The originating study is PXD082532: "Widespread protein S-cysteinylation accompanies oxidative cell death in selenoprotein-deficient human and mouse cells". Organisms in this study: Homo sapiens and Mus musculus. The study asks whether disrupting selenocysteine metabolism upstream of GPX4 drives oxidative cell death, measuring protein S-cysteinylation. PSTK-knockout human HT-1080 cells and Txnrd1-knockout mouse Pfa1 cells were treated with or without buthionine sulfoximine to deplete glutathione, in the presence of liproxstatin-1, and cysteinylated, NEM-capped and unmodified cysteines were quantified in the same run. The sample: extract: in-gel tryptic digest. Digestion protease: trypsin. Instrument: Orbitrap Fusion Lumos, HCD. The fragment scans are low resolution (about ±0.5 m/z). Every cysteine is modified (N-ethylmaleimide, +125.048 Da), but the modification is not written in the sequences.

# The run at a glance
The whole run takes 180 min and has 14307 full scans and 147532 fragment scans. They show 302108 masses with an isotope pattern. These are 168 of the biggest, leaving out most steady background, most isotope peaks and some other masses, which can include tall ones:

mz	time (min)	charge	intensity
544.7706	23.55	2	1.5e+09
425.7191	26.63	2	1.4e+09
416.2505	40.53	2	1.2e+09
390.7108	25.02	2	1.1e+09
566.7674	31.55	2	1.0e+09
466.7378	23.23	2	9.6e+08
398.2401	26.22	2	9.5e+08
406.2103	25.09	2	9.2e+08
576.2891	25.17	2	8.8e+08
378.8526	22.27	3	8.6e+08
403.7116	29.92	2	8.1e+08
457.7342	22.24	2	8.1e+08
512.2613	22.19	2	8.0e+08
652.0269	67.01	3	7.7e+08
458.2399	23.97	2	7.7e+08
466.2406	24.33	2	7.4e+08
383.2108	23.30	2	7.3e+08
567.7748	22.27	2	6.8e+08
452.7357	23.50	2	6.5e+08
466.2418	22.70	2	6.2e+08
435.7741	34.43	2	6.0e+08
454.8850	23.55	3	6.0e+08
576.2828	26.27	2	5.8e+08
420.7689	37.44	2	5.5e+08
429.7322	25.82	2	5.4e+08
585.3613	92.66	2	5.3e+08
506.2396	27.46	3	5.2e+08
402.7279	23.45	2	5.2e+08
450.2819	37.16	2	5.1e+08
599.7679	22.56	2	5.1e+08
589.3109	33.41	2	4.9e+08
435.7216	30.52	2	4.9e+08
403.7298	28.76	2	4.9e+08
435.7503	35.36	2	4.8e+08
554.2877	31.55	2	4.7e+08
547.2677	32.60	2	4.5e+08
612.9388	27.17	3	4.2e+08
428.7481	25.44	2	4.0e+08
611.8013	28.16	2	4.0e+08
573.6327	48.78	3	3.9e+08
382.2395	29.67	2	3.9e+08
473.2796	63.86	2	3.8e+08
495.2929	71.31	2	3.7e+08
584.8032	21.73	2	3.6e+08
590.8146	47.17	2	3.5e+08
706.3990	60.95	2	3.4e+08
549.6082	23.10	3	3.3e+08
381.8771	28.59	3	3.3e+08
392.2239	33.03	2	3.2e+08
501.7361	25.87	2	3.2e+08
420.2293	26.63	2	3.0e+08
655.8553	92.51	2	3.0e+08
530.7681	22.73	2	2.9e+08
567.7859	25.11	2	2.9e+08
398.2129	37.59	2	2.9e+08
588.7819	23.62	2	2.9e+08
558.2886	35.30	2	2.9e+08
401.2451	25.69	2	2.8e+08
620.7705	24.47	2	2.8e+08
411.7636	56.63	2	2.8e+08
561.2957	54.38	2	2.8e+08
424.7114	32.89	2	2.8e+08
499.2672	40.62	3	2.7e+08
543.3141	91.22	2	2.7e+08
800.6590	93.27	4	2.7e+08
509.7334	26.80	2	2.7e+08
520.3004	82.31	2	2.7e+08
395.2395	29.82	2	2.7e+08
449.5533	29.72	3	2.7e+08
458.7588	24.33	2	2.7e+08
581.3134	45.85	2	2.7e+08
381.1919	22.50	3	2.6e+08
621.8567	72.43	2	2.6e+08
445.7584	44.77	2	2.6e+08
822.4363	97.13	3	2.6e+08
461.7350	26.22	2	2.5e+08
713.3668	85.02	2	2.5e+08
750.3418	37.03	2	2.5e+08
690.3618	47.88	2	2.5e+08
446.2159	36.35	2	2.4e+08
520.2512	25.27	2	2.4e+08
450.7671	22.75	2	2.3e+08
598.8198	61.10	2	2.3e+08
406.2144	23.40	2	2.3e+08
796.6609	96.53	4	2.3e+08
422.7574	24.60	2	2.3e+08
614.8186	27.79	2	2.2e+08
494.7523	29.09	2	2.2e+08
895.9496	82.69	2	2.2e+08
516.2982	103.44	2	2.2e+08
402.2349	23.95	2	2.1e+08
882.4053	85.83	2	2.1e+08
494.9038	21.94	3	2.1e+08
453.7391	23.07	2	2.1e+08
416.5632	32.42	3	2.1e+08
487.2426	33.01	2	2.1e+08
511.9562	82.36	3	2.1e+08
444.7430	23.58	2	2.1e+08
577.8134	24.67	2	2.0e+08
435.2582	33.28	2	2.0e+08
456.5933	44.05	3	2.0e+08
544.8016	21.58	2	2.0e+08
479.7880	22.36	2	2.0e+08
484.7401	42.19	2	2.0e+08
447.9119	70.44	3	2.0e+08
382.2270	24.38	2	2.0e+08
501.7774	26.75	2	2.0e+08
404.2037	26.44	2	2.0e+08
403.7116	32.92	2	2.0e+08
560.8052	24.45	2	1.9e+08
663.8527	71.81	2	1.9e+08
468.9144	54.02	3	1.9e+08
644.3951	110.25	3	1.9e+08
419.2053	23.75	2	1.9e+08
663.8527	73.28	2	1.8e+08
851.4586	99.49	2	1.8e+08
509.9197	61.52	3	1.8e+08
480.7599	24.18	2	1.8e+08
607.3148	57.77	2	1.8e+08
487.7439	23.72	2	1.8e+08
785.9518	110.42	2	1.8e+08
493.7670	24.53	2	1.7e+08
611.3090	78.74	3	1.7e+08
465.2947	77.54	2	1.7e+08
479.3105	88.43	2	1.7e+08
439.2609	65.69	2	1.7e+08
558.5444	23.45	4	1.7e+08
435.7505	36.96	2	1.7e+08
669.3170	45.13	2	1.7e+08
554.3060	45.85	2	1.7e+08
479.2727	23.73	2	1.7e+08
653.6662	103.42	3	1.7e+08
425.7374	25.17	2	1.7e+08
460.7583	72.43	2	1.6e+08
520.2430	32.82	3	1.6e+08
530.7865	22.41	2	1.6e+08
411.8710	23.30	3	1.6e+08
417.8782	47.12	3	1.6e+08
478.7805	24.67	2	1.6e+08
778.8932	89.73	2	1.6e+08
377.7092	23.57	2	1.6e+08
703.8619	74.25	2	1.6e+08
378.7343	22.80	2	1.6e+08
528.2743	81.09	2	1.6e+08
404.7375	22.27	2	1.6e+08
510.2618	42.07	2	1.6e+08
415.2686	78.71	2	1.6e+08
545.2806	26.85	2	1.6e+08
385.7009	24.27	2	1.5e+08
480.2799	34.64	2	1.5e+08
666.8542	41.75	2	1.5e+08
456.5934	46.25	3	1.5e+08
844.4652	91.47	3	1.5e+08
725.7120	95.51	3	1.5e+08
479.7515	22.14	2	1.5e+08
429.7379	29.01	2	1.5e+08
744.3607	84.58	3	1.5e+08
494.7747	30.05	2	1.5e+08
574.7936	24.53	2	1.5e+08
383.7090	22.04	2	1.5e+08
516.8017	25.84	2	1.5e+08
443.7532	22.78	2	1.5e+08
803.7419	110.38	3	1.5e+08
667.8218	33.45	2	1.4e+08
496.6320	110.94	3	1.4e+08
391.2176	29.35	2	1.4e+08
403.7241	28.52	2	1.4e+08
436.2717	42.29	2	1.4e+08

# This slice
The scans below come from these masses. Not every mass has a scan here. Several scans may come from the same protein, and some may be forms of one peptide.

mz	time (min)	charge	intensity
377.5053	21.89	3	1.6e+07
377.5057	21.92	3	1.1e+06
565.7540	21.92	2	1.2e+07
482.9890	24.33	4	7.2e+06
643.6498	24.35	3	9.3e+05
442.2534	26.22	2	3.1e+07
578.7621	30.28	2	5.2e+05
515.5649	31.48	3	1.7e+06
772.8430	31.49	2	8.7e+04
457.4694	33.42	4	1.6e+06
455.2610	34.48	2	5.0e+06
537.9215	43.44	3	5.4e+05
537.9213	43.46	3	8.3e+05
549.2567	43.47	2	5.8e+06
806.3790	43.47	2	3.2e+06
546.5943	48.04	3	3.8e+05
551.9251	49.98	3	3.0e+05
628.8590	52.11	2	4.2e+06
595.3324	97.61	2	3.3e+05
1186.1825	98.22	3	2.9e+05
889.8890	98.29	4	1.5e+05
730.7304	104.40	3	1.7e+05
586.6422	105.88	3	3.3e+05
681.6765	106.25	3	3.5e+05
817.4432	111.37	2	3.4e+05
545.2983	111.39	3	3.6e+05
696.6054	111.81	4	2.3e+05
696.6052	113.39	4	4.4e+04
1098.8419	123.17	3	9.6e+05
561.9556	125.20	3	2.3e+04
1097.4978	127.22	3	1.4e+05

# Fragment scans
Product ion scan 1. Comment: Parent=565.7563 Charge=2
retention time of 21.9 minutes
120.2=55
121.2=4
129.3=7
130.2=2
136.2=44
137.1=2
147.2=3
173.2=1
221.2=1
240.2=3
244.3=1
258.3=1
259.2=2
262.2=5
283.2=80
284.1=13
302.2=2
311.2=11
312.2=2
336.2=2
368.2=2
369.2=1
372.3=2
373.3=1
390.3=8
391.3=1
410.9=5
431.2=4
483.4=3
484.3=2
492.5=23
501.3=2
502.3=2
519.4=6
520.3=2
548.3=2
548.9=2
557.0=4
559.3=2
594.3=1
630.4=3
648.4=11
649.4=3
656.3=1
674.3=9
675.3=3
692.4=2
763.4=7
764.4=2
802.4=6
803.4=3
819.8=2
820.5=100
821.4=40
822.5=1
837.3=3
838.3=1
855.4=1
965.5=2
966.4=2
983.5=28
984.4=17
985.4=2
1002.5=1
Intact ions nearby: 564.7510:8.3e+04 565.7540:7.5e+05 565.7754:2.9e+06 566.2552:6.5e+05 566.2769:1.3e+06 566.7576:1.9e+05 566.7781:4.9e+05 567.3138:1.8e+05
Call: FYGDEEKDK
Est. probability: 99%
Lower-ranked matches: n/a
From: Calreticulin (CALR, P27797, Homo sapiens)
Marked peaks: y1-H2O (129.3), Y immonium (136.2), y1 (147.2), y2 (262.2), a2 (283.2), b2 (311.2), b3 (368.2), y3 (390.3), y3 M+1 (391.3), y7++ (410.9), y8++ (492.5), y4 (519.4), y4 M+1 (520.3), prec-H2O++ (557.0), y5-H2O (630.4), y5 (648.4), y5 M+1 (649.4), y6 (763.4), y6 M+1 (764.4), y7-H2O (802.4), y7 (820.5), y7 M+1 (821.4), y8-H2O (965.5), y8 (983.5)

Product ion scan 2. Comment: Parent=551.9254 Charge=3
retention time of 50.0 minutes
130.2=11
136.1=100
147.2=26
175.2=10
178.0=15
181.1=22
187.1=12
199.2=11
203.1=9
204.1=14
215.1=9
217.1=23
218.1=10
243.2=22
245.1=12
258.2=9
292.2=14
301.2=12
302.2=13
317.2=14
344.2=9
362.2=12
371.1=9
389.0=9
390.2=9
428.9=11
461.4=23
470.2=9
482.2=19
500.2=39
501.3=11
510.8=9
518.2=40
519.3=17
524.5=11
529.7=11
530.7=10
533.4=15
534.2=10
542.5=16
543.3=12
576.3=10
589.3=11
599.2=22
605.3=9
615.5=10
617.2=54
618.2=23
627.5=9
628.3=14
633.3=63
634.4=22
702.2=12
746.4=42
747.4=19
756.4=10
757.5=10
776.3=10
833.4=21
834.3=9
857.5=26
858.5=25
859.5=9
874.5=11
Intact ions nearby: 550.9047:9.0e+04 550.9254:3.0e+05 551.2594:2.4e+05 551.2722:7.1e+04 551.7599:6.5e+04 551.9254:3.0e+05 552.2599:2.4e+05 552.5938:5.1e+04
Call: (+42.01)-SGDSEVYQLGDVSQK
Est. probability: 90%
Lower-ranked matches: n/a
From: Single-stranded DNA-binding protein, mitochondrial (SSBP1, Q04837, Homo sapiens)
Marked peaks: Y immonium (136.1), y1 (147.2), b2 (187.1), y2-NH3 (258.2), b3 (302.2), y3-H2O (344.2), y3 (362.2), b4-H2O (371.1), y4 (461.4), b5-H2O (500.2), b5-H2O M+1 (501.3), b5 (518.2), y5 (576.3), b6-H2O (599.2), b6 (617.2), b6 M+1 (618.2), y6 (633.3), y6 M+1 (634.4), y7 (746.4), y7 M+1 (747.4), y8 (874.5)

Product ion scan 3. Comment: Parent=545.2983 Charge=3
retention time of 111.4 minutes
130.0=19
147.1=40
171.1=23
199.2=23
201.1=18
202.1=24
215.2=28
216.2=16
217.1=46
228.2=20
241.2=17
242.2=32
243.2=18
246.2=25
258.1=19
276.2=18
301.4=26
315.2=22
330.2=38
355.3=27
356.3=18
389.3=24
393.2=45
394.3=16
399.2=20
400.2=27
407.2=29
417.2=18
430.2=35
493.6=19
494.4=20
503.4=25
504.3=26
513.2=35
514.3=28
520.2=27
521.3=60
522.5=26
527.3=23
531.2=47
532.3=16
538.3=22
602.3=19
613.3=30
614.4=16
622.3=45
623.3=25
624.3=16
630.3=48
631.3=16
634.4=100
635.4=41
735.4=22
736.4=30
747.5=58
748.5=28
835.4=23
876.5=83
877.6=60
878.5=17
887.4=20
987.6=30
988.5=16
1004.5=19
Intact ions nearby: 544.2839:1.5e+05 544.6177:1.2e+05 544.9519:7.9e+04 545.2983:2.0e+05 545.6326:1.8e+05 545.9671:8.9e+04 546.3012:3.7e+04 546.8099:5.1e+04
Call: TDLSNVQELLQFVK
Est. probability: 99%
Lower-ranked matches: n/a
From: Protein O-glucosyltransferase 1 (POGLUT1, Q8NBL1, Homo sapiens)
Marked peaks: y1 (147.1), b2 (217.1), y2-H2O (228.2), y2 (246.2), b3 (330.2), a4 (389.3), y3 (393.2), y3 M+1 (394.3), b4-H2O (399.2), b4 (417.2), y4-NH3 (504.3), b5-H2O (513.2), y4 (521.3), y4 M+1 (522.5), b5 (531.2), b5 M+1 (532.3), a6 (602.3), b6-NH3 (613.3), b6 (630.3), b6 M+1 (631.3), y5 (634.4), y5 M+1 (635.4), b13-H2O++ (735.4), y6 (747.5), y6 M+1 (748.5), y7 (876.5), y7 M+1 (877.6), b8 (887.4), y8-NH3 (987.6), y8-NH3 M+1 (988.5), y8 (1004.5)

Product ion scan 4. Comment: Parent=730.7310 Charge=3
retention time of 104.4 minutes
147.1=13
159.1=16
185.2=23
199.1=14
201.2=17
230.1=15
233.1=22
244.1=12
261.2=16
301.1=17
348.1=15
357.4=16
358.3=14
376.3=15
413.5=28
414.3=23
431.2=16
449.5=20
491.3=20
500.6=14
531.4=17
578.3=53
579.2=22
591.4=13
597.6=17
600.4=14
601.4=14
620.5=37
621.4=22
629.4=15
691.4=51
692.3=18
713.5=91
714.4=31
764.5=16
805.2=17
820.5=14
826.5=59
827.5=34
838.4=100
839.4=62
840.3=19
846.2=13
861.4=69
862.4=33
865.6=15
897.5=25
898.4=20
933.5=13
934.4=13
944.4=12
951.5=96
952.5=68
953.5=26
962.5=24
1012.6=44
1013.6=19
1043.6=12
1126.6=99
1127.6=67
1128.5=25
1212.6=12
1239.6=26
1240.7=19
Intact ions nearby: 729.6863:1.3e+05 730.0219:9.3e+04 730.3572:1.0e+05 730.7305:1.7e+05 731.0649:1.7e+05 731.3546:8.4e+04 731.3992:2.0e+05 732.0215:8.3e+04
Call: (+42.01)-RQATTIIADNIIFLSDQTK
Est. probability: 70%
Lower-ranked matches: n/a
From: Single-stranded DNA-binding protein, mitochondrial (SSBP1, Q04837, Homo sapiens), if the peptide is right
Marked peaks: y1 (147.1), b1 (199.1), b5++ (301.1), b6++ (357.4), y3 (376.3), b8++ (449.5), y4 (491.3), y5 (578.3), y5 M+1 (579.2), b5 (600.4), b11++ (620.5), y6 (691.4), y6 M+1 (692.3), b6 (713.5), b6 M+1 (714.4), y7-H2O (820.5), b7 (826.5), b7 M+1 (827.5), y7 (838.4), y7 M+1 (839.4), b8 (897.5), y8-H2O (933.5), y8 (951.5), y8 M+1 (952.5), b9 (1012.6), b9 M+1 (1013.6), b10 (1126.6), b10 M+1 (1127.6), b11 (1239.6), b11 M+1 (1240.7)

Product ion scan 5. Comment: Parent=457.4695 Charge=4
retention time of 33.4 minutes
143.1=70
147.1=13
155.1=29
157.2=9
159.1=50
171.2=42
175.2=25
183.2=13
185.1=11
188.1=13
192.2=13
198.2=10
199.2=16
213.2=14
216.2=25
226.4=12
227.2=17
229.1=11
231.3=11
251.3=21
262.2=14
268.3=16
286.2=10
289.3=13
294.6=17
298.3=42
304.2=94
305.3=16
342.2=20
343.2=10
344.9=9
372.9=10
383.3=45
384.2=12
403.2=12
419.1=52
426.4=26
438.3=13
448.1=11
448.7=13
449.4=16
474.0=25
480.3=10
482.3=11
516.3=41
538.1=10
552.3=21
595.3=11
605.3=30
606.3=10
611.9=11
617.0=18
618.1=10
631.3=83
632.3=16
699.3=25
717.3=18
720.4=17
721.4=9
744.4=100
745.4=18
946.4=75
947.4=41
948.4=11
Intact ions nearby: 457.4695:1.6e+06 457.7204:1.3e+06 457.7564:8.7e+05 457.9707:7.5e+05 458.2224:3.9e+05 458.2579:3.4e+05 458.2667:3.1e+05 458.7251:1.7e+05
Call: (+26.02)-IKDPDASKPEDWDER
Est. probability: 80%
Lower-ranked matches: n/a
From: Calreticulin (CALR, P27797, Homo sapiens), if the peptide is right
Marked peaks: y1-H2O (157.2), W immonium (159.1), y1 (175.2), b3++ (192.2), b2 (268.3), y2-H2O (286.2), b5++ (298.3), y2 (304.2), b3 (383.3), b3 M+1 (384.2), y3 (419.1), y7++ (474.0), b4 (480.3), y8++ (538.1), b5 (595.3), y4 (605.3), y4 M+1 (606.3), b11++ (611.9), y10++ (617.0), y5 (720.4), y5 M+1 (721.4), y7 (946.4), y7 M+1 (947.4)

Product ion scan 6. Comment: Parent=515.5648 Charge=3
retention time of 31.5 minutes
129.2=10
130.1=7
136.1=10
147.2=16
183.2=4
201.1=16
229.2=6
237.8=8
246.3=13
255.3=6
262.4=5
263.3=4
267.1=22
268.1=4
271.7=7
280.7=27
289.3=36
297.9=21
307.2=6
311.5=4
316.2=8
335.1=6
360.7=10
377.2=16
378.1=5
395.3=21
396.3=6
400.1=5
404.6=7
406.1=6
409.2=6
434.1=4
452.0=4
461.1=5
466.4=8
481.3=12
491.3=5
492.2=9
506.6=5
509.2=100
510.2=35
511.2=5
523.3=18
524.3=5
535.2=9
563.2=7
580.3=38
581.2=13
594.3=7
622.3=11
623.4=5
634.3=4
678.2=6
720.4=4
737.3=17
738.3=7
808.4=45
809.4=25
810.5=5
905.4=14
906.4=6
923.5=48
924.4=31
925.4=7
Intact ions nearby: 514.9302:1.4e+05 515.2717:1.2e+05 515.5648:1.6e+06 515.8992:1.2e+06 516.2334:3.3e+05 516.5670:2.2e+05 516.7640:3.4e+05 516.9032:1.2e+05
Call: HEQNIDCGGGYVK
Est. probability: 99%
Lower-ranked matches: n/a
From: Calreticulin (CALR, P27797, Homo sapiens)
Marked peaks: y1-H2O (129.2), Y immonium (136.1), y1 (147.2), y2-NH3 (229.2), y2 (246.3), b2 (267.1), b3-H2O (377.2), b3 (395.3), b3 M+1 (396.3), y7++ (404.6), y3 (409.2), y4 (466.4), b4-H2O (491.3), b4-NH3 (492.2), b4 (509.2), b4 M+1 (510.2), y5 (523.3), y5 M+1 (524.3), y6 (580.3), y6 M+1 (581.2), a5 (594.3), b5 (622.3), b5 M+1 (623.4), b6 (737.3), b6 M+1 (738.3), y7 (808.4), y7 M+1 (809.4), y8-H2O (905.4), y8-H2O M+1 (906.4), y8 (923.5), y8 M+1 (924.4)

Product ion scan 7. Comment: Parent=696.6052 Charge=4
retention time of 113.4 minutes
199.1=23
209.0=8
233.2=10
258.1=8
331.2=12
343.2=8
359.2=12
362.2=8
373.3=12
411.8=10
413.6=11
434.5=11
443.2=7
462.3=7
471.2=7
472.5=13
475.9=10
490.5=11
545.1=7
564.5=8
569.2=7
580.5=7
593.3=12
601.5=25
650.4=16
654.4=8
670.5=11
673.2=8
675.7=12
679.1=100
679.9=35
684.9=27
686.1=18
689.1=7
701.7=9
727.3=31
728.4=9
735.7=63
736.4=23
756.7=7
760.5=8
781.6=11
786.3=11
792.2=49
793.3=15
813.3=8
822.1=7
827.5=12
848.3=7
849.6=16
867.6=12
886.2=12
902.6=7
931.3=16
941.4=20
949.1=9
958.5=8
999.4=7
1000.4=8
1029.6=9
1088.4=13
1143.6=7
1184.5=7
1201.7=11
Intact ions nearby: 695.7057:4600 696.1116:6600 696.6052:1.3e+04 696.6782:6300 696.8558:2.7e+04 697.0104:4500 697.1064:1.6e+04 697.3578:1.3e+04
Call: no peptide assigned

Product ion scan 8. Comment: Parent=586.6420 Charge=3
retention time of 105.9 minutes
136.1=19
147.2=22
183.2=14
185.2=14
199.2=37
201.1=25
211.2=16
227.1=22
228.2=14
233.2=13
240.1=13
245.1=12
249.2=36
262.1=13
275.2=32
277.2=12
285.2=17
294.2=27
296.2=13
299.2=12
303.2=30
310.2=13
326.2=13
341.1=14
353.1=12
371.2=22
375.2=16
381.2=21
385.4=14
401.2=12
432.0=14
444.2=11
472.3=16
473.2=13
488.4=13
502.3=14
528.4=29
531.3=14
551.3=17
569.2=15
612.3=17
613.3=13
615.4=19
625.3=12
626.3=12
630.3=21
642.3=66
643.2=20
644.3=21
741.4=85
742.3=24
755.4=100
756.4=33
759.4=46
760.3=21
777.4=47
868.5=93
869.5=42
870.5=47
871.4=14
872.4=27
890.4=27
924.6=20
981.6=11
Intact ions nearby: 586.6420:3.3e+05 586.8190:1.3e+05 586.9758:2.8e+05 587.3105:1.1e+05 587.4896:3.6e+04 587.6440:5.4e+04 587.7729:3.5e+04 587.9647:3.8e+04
Call: EKEGADFILLNFSFK
Est. probability: 99%
Lower-ranked matches: n/a
From: Ubiquitin-conjugating enzyme E2 Q1 (UBE2Q1, Q7Z7E8, Homo sapiens)
Marked peaks: y1 (147.2), b2-H2O (240.1), y2-NH3 (277.2), y2 (294.2), y3 (381.2), b4 (444.2), b9++ (502.3), y4 (528.4), b6-H2O (612.3), y5-NH3 (625.3), b6 (630.3), y5 (642.3), y5 M+1 (643.2), y6 (755.4), y6 M+1 (756.4), b7-H2O (759.4), b7-H2O M+1 (760.3), b7 (777.4), y7 (868.5), y7 M+1 (869.5), b8-H2O (872.4), b8 (890.4), y8 (981.6)

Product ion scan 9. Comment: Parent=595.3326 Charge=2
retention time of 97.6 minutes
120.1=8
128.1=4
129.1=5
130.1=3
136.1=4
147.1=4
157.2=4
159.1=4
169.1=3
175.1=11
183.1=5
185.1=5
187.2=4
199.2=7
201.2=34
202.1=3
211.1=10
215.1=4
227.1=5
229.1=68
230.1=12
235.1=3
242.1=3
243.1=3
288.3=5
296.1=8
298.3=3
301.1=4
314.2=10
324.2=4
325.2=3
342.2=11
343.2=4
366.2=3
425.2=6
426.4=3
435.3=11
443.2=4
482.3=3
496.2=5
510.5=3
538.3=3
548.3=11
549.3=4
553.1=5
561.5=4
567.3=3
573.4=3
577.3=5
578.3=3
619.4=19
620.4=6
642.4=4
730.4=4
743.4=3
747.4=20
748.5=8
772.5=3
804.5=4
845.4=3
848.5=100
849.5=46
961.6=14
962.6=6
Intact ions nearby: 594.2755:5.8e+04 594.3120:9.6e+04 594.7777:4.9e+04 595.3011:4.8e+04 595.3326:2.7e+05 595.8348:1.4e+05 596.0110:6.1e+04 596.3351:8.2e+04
Call: (+42.01)-DAITQALFLR
Est. probability: 50%
Lower-ranked matches: n/a
From: WD repeat-containing protein 3 (WDR3, Q9UNX4, Homo sapiens), if the peptide is right
Marked peaks: F immonium (120.1), y1-H2O (157.2), y1 (175.1), a2 (201.2), b2-H2O (211.1), b2 (229.1), y2 (288.3), a3 (314.2), b3-H2O (324.2), b3 (342.2), b4-H2O (425.2), y3 (435.3), b4 (443.2), y4 (548.3), y4 M+1 (549.3), y5 (619.4), y5 M+1 (620.4), b6 (642.4), y6-NH3 (730.4), y6 (747.4), y6 M+1 (748.5), y7 (848.5), y7 M+1 (849.5), y8 (961.6), y8 M+1 (962.6)

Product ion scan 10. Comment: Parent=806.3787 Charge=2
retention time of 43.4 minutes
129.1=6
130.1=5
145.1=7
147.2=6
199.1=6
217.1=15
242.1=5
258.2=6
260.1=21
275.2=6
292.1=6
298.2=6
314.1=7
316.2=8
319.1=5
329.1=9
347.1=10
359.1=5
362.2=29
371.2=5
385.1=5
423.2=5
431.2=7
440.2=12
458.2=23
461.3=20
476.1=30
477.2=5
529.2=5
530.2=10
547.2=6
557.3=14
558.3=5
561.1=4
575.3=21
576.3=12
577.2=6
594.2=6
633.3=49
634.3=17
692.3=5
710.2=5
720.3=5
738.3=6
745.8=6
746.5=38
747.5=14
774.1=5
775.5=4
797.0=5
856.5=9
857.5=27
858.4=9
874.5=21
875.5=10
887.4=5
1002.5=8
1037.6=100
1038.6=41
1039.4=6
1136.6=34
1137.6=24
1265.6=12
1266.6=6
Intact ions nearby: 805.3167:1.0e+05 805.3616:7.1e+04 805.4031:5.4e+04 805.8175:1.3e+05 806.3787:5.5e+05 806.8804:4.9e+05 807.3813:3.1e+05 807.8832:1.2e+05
Against scan 2, the neutral mass is about 42.01 Da lighter. Shared peaks include that scan's y1, y3, y4, y5, y6, y7 and y8. Moved by the same mass: scan 2's b2 to 145.1, b3 to 260.1, b5 to 476.1, b6 to 575.3.
Call: SGDSEVYQLGDVSQK
Est. probability: 99%
Lower-ranked matches: n/a
From: Single-stranded DNA-binding protein, mitochondrial (SSBP1, Q04837, Homo sapiens)
Marked peaks: y1-H2O (129.1), b2 (145.1), y1 (147.2), b3-H2O (242.1), y2-NH3 (258.2), b3 (260.1), y2 (275.2), a4 (319.1), b4-H2O (329.1), b4 (347.1), y3 (362.2), b5-H2O (458.2), y4 (461.3), b5 (476.1), b5 M+1 (477.2), a6 (547.2), b6-H2O (557.3), b6 (575.3), y5 (576.3), y5 M+1 (577.2), y6 (633.3), y6 M+1 (634.3), b7-H2O (720.3), b7 (738.3), y7 (746.5), y7 M+1 (747.5), y8-H2O (856.5), y8-NH3 (857.5), y8-NH3 M+1 (858.4), y8 (874.5), y8 M+1 (875.5), y9 (1037.6), y9 M+1 (1038.6), y10 (1136.6), y10 M+1 (1137.6), y11 (1265.6), y11 M+1 (1266.6)

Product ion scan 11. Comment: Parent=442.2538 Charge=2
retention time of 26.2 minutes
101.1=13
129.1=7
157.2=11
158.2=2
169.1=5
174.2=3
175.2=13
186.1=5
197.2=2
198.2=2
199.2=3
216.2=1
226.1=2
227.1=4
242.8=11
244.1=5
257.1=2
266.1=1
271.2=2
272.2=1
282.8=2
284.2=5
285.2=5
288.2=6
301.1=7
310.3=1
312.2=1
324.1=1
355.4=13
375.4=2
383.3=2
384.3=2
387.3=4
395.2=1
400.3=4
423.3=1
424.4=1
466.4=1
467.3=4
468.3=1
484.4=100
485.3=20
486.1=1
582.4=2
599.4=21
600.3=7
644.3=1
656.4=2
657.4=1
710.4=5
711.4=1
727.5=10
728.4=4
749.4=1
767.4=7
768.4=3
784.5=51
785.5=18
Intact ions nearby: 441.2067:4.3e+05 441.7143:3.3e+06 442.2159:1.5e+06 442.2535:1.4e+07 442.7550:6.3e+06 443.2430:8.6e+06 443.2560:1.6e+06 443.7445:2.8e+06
Call: VGQDPVLR
Est. probability: 99%
Lower-ranked matches: n/a
From: Single-stranded DNA-binding protein, mitochondrial (SSBP1, Q04837, Homo sapiens)
Marked peaks: a2 (129.1), b2 (157.2), y1 (175.2), y4++ (242.8), a3 (257.1), y2-NH3 (271.2), b3 (285.2), y2 (288.2), y6-H2O++ (355.4), y3 (387.3), b4 (400.3), y4-NH3 (467.3), y4-NH3 M+1 (468.3), y4 (484.4), y4 M+1 (485.3), y5 (599.4), y5 M+1 (600.3), y6-NH3 (710.4), y6-NH3 M+1 (711.4), y6 (727.5), y6 M+1 (728.4), y7-NH3 (767.4), y7-NH3 M+1 (768.4), y7 (784.5), y7 M+1 (785.5)

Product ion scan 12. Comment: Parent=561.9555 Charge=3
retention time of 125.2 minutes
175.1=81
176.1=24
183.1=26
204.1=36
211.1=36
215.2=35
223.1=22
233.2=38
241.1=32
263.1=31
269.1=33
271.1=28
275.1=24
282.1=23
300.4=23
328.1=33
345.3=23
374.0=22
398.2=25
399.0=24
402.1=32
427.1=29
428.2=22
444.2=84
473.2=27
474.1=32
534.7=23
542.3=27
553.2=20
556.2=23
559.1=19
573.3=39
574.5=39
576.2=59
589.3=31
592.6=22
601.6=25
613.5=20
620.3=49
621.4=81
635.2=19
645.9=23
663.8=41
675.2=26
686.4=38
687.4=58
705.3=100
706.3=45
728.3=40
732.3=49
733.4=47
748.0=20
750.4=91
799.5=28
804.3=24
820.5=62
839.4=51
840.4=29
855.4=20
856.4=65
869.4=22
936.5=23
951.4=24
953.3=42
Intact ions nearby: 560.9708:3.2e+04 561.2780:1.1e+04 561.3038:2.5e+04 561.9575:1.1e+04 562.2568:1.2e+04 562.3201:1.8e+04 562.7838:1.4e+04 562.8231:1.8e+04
Call: CSGVEHFILEVIGR
Est. probability: 99%
Lower-ranked matches: n/a
From: Protein O-glucosyltransferase 1 (POGLUT1, Q8NBL1, Homo sapiens)
Marked peaks: y1 (175.1), y3 (345.3), y4 (444.2), y8++ (474.1), y9++ (542.3), y5 (573.3), y6 (686.4), y13++ (728.3), y7 (799.5)

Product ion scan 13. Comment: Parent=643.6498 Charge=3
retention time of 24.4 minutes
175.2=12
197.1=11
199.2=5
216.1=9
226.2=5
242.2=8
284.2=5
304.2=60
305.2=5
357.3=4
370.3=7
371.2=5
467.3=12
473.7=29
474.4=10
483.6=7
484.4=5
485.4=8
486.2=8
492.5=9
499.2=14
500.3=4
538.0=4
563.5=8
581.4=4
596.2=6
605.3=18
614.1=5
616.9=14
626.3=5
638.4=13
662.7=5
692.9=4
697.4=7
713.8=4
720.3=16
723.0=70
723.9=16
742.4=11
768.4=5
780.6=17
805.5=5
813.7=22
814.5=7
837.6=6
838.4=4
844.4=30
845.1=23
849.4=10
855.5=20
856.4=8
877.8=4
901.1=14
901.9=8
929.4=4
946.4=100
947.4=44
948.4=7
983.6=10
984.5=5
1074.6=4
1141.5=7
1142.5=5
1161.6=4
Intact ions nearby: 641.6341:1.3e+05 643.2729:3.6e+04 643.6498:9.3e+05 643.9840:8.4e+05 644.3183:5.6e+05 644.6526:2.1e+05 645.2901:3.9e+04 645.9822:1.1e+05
Call: KIKDPDASKPEDWDER
Est. probability: 99%
Lower-ranked matches: n/a
From: Calreticulin (CALR, P27797, Homo sapiens)
Marked peaks: y1 (175.2), b2 (242.2), y2 (304.2), b3 (370.3), b4-H2O (467.3), y7++ (473.7), b4 (485.4), b9++ (492.5), y9++ (581.4), y4 (605.3), y10++ (616.9), b6 (697.4), y12-H2O++ (713.8), y5 (720.3), y12++ (723.0), b7 (768.4), y13++ (780.6), b14++ (813.7), b8-H2O (837.6), b8-H2O M+1 (838.4), y14++ (844.4), y6 (849.4), b8 (855.5), b8 M+1 (856.4), y15++ (901.1), y7-NH3 (929.4), y7 (946.4), y7 M+1 (947.4), b9 (983.6), b9 M+1 (984.5), y8 (1074.6), y9 (1161.6)

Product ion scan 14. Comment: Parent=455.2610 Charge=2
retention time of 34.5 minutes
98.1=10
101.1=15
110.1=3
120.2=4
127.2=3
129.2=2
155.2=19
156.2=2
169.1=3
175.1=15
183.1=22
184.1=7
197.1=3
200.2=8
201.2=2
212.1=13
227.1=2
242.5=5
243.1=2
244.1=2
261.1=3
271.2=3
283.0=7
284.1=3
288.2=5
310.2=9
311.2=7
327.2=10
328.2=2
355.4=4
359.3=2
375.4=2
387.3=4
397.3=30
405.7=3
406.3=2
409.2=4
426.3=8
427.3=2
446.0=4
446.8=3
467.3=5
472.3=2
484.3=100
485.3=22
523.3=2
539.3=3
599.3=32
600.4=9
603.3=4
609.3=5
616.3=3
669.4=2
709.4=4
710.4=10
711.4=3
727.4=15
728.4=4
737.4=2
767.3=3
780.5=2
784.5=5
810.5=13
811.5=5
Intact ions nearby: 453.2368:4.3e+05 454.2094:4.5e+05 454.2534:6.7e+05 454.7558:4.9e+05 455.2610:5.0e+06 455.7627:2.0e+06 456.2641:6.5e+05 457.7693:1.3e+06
Against scan 11, the neutral mass is about 26.01 Da heavier. Recurring here: scan 11's y1, y2, y3, y4, y5, y6 and y7. Shifted by that mass: scan 11's b2 to 183.1, b4 to 426.3.
Call: (+26.02)-VGQDPVLR
Est. probability: 80%
Lower-ranked matches: n/a
From: Single-stranded DNA-binding protein, mitochondrial (SSBP1, Q04837, Homo sapiens), if the peptide is right
Marked peaks: a1 (98.1), a2 (155.2), y1 (175.1), b2 (183.1), y2-NH3 (271.2), y2 (288.2), y3 (387.3), b4-NH3 (409.2), b4 (426.3), b4 M+1 (427.3), y4-NH3 (467.3), y4 (484.3), y4 M+1 (485.3), b5 (523.3), y5 (599.3), y5 M+1 (600.4), y6-H2O (709.4), y6-NH3 (710.4), y6-NH3 M+1 (711.4), y6 (727.4), y6 M+1 (728.4), y7 (784.5)

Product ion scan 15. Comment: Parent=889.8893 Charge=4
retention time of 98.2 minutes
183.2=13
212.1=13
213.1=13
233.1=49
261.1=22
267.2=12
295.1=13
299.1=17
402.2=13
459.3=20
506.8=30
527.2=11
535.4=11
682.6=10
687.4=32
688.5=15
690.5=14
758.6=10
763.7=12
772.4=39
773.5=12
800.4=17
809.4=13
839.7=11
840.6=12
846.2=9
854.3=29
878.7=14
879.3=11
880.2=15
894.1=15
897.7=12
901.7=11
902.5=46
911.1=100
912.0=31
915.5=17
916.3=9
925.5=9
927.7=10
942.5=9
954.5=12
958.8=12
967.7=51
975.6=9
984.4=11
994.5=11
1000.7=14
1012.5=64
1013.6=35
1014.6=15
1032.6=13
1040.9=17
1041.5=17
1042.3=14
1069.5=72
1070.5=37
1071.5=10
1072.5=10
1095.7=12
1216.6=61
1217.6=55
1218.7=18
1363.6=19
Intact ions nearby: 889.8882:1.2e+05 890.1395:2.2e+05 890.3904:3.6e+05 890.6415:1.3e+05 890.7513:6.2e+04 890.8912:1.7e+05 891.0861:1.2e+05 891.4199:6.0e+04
Call: LFPNSLDQTDM(+15.99)HGDSEYNIM(+15.99)FGPDICGPGTK
Est. probability: 90%
Lower-ranked matches: n/a
From: Calreticulin (CALR, P27797, Homo sapiens)
Marked peaks: a2 (233.1), b2 (261.1), y4 (402.2), y5 (459.3), y9++ (506.8), y10++ (535.4), y6 (687.4), y6 M+1 (688.5), y7 (800.4), y21+++ (809.4), b16++ (902.5), y8 or b8 (915.5), y9-H2O (994.5), y9 (1012.5), y9 M+1 (1013.6), b18++ (1040.9), y10 (1069.5), y10 M+1 (1070.5), y11 (1216.6), y11 M+1 (1217.6), y12 (1363.6)

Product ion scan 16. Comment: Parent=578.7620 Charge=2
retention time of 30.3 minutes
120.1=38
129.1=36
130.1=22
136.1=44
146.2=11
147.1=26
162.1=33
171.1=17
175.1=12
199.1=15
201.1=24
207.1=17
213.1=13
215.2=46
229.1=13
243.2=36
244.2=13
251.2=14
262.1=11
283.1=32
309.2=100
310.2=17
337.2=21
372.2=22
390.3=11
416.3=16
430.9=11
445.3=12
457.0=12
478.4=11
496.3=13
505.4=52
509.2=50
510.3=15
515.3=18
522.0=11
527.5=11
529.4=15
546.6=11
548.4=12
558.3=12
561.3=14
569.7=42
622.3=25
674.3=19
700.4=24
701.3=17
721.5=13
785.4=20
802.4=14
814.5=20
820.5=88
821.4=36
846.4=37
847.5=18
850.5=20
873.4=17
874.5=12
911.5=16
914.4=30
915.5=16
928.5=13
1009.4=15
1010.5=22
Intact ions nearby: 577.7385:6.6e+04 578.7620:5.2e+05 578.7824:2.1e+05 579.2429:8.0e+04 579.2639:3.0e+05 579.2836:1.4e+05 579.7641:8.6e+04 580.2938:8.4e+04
Call: unassigned

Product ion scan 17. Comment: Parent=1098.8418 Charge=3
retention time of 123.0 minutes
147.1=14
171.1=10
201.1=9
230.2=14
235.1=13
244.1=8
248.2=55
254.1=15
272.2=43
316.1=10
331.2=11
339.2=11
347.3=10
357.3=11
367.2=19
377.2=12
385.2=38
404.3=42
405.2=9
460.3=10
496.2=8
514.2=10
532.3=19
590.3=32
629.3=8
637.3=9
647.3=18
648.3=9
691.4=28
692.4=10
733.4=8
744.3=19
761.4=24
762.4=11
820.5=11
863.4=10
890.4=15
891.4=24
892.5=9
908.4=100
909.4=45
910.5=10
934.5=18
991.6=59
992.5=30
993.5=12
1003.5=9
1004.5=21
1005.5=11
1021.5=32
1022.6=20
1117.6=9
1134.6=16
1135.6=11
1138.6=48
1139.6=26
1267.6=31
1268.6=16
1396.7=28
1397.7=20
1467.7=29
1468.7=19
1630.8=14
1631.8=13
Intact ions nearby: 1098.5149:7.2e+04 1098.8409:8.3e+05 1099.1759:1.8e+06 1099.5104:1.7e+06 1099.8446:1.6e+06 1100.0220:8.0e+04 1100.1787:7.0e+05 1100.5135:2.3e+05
Call: (+26.02)-SGTIFDNFLITNDEAYAEEFGNETWGVTK
Est. probability: 75%
Lower-ranked matches: n/a
From: Calreticulin (CALR, P27797, Homo sapiens), if the peptide is right
Marked peaks: y1 (147.1), b2 (171.1), y2-H2O (230.2), a3 (244.1), y2 (248.2), b3-H2O (254.1), b3 (272.2), y3 (347.3), a4 (357.3), b4-H2O (367.2), b4 (385.2), y4 (404.3), y4 M+1 (405.2), y9++ (496.2), b5-H2O (514.2), b5 (532.3), y5 (590.3), b6-H2O (629.3), b6 (647.3), b6 M+1 (648.3), y6 (691.4), y6 M+1 (692.4), b7-NH3 (744.3), b7 (761.4), b7 M+1 (762.4), y7 (820.5), b8-H2O (890.4), b8-NH3 (891.4), b8-NH3 M+1 (892.5), b8 (908.4), b8 M+1 (909.4), y8 (934.5), y9 (991.6), y9 M+1 (992.5), b9-H2O (1003.5), b9-NH3 (1004.5), b9-NH3 M+1 (1005.5), b9 (1021.5), b9 M+1 (1022.6), b10-NH3 (1117.6), b10 (1134.6), b10 M+1 (1135.6), y10 (1138.6), y10 M+1 (1139.6), y11 (1267.6), y11 M+1 (1268.6), y12 (1396.7), y12 M+1 (1397.7), y13 (1467.7), y13 M+1 (1468.7), y14 (1630.8), y14 M+1 (1631.8)

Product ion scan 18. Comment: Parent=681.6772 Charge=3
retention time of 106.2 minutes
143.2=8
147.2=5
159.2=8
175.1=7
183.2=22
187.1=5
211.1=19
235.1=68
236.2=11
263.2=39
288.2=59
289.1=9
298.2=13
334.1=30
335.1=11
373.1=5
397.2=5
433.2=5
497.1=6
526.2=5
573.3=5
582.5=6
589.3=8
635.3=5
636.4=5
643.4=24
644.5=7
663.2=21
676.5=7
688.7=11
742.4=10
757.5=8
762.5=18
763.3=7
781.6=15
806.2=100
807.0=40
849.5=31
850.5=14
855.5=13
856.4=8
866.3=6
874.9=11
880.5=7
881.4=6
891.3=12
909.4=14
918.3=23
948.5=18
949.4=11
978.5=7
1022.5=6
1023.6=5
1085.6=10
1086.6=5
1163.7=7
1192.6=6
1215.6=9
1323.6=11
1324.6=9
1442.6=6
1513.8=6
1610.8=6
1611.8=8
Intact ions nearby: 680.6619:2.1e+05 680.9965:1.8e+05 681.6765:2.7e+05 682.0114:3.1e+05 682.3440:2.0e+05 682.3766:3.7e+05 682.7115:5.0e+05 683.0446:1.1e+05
Call: YVAVPACEHVFIWDLR
Est. probability: 99%
Lower-ranked matches: n/a
From: WD repeat-containing protein 3 (WDR3, Q9UNX4, Homo sapiens)
Marked peaks: W immonium (159.2), y1 (175.1), a2 (235.1), b2 (263.2), y2 (288.2), b3 (334.1), b4 (433.2), a6 (573.3), y4 (589.3), y11++ (757.5), y12++ (806.2), y6 (849.5), y6 M+1 (850.5), y13++ (855.5), y14++ (891.3), y7 (948.5), y7 M+1 (949.4), y8 (1085.6), y8 M+1 (1086.6), b11-H2O (1323.6), b11-H2O M+1 (1324.6), y10 (1442.6), y11 (1513.8), y12 (1610.8)

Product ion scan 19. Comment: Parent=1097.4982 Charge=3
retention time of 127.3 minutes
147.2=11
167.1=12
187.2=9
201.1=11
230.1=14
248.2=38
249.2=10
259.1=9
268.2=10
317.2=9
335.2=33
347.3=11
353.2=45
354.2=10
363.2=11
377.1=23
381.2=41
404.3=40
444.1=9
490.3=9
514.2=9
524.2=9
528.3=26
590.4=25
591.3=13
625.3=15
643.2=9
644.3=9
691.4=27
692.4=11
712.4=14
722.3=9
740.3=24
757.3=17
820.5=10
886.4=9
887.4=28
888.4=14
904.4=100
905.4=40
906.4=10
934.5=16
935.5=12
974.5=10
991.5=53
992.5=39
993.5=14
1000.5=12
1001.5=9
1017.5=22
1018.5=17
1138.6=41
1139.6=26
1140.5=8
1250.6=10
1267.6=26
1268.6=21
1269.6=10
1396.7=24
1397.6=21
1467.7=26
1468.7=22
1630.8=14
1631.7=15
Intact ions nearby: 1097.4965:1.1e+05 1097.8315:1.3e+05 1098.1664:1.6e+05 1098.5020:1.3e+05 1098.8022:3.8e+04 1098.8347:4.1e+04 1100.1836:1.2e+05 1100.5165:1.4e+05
Call: unknown

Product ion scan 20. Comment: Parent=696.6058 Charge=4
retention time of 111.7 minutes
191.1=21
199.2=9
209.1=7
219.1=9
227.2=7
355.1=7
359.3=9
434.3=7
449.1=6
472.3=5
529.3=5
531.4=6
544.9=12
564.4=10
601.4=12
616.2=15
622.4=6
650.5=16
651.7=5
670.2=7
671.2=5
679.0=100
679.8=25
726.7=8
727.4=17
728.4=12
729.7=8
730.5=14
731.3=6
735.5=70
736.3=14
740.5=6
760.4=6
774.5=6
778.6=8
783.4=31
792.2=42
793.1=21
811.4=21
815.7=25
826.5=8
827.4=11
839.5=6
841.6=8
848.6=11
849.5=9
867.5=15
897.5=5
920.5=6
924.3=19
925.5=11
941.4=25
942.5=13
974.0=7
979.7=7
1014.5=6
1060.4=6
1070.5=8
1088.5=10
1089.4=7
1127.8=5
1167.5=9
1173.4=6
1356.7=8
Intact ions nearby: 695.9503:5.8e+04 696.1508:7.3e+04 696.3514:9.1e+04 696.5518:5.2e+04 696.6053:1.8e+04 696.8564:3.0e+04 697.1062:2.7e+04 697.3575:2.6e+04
Call: (+42.01)-LAQENEVDFILLGGDLFHENKPSR
Est. probability: 85%
Lower-ranked matches: n/a
From: Double-strand break repair protein MRE11 (MRE11, P49959, Homo sapiens)
Marked peaks: a2 (199.2), b2-H2O (209.1), b2 (227.2), b3 (355.1), y3 (359.3), y7++ (434.3), b9++ (544.9), y9++ (564.4), y5 (601.4), y11++ (650.5), y12++ (679.0), b6 (727.4), y6 (730.5), y6 M+1 (731.3), y13++ (735.5), y14-H2O++ or y14-NH3++ (783.4), y14++ (792.2), b7 (826.5), y15-H2O++ (839.5), b22+++ (841.6), y15++ (848.6), y7 (867.5), b8 (941.4), b8 M+1 (942.5), y17++ (979.7), y8 (1014.5), b9-H2O (1070.5), b9 (1088.5), b9 M+1 (1089.4), y9 (1127.8), y12 (1356.7)

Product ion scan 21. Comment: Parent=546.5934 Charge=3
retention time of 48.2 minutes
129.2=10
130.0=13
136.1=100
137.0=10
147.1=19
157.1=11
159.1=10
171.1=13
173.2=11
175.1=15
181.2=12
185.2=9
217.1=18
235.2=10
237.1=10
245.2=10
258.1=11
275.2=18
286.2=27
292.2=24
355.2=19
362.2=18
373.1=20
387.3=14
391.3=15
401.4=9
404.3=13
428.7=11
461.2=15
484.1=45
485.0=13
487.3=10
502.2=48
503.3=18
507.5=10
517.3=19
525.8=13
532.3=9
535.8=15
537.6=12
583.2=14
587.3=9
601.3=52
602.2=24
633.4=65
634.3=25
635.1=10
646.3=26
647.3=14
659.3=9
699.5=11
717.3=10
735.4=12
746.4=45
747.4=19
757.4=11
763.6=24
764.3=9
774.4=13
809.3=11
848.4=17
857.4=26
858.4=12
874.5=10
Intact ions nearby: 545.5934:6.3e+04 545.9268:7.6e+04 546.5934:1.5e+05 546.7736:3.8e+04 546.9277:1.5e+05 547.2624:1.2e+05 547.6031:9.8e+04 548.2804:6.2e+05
Compared with scan 10, this peptide measures about 26.02 Da heavier. Recurring here: that scan's y1, y2, y3, y4, y6 and y8. Shifted by that mass: that scan's b2 to 171.1, b3 to 286.2, b4 to 373.1, b5 to 502.2, b6 to 601.3.
Call: (+26.02)-SGDSEVYQLGDVSQK
Est. probability: 90%
Lower-ranked matches: n/a
From: Single-stranded DNA-binding protein, mitochondrial (SSBP1, Q04837, Homo sapiens)
Marked peaks: y1-NH3 (130.0), Y immonium (136.1), y1 (147.1), b2 (171.1), a3 or y2-NH3 (258.1), y2 (275.2), b3 (286.2), b4-H2O (355.2), y3 (362.2), b4 (373.1), y4 (461.2), b5-H2O (484.1), b5-H2O M+1 (485.0), b5 (502.2), b6-H2O (583.2), b6 (601.3), b6 M+1 (602.2), y6 (633.4), y6 M+1 (634.3), y7 or b14++ (746.4), y8 (874.5)

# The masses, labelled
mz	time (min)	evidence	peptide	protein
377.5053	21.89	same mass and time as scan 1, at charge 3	FYGDEEKDK	CALR
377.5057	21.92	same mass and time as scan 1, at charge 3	FYGDEEKDK	CALR
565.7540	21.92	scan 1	FYGDEEKDK	CALR
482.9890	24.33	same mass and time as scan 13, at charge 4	KIKDPDASKPEDWDER	CALR
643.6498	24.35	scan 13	KIKDPDASKPEDWDER	CALR
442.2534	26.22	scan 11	VGQDPVLR	SSBP1
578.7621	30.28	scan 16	unknown	-
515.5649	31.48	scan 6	HEQNIDCGGGYVK	CALR
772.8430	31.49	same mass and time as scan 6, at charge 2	HEQNIDCGGGYVK	CALR
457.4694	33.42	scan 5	(+26.02)-IKDPDASKPEDWDER (uncertain)	CALR, if the peptide is right
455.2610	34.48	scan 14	(+26.02)-VGQDPVLR (uncertain)	SSBP1, if the peptide is right
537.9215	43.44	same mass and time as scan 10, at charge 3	SGDSEVYQLGDVSQK	SSBP1
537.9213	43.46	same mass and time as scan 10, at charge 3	SGDSEVYQLGDVSQK	SSBP1
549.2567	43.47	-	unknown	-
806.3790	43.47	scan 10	SGDSEVYQLGDVSQK	SSBP1
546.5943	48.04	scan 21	(+26.02)-SGDSEVYQLGDVSQK	SSBP1
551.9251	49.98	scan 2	(+42.01)-SGDSEVYQLGDVSQK	SSBP1
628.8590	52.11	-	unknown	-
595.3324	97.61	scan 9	(+42.01)-DAITQALFLR (only a guess)	WDR3, if the peptide is right
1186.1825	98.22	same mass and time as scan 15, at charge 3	LFPNSLDQTDM(+15.99)HGDSEYNIM(+15.99)FGPDICGPGTK	CALR
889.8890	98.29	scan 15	LFPNSLDQTDM(+15.99)HGDSEYNIM(+15.99)FGPDICGPGTK	CALR
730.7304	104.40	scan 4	(+42.01)-RQATTIIADNIIFLSDQTK (uncertain)	SSBP1, if the peptide is right
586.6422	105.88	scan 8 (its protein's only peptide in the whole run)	EKEGADFILLNFSFK	UBE2Q1 (rests on one peptide)
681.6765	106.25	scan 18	YVAVPACEHVFIWDLR	WDR3
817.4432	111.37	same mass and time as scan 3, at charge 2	TDLSNVQELLQFVK	POGLUT1
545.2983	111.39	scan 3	TDLSNVQELLQFVK	POGLUT1
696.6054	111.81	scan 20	(+42.01)-LAQENEVDFILLGGDLFHENKPSR	MRE11
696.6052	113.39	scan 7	unknown	-
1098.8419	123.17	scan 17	(+26.02)-SGTIFDNFLITNDEAYAEEFGNETWGVTK (uncertain)	CALR, if the peptide is right
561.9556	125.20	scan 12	CSGVEHFILEVIGR	POGLUT1
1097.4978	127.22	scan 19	unknown	-

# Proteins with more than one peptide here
- Scans 1, 6, 13 and 15: 4 peptides of Calreticulin (CALR, P27797, Homo sapiens). These scans cover residues 56-64, 99-142 and 207-222 of its 417 residues. Scans 5 and 17 may belong here too.
- Scans 2, 10, 11 and 21: 2 peptides of Single-stranded DNA-binding protein, mitochondrial (SSBP1, Q04837, Homo sapiens). These scans cover residues 39-46 and 67-81 of its 148 residues. Scans 4 and 14 may belong here too.
- Scans 3 and 12: 2 peptides of Protein O-glucosyltransferase 1 (POGLUT1, Q8NBL1, Homo sapiens). These scans cover residues 108-121 and 316-329 of its 392 residues.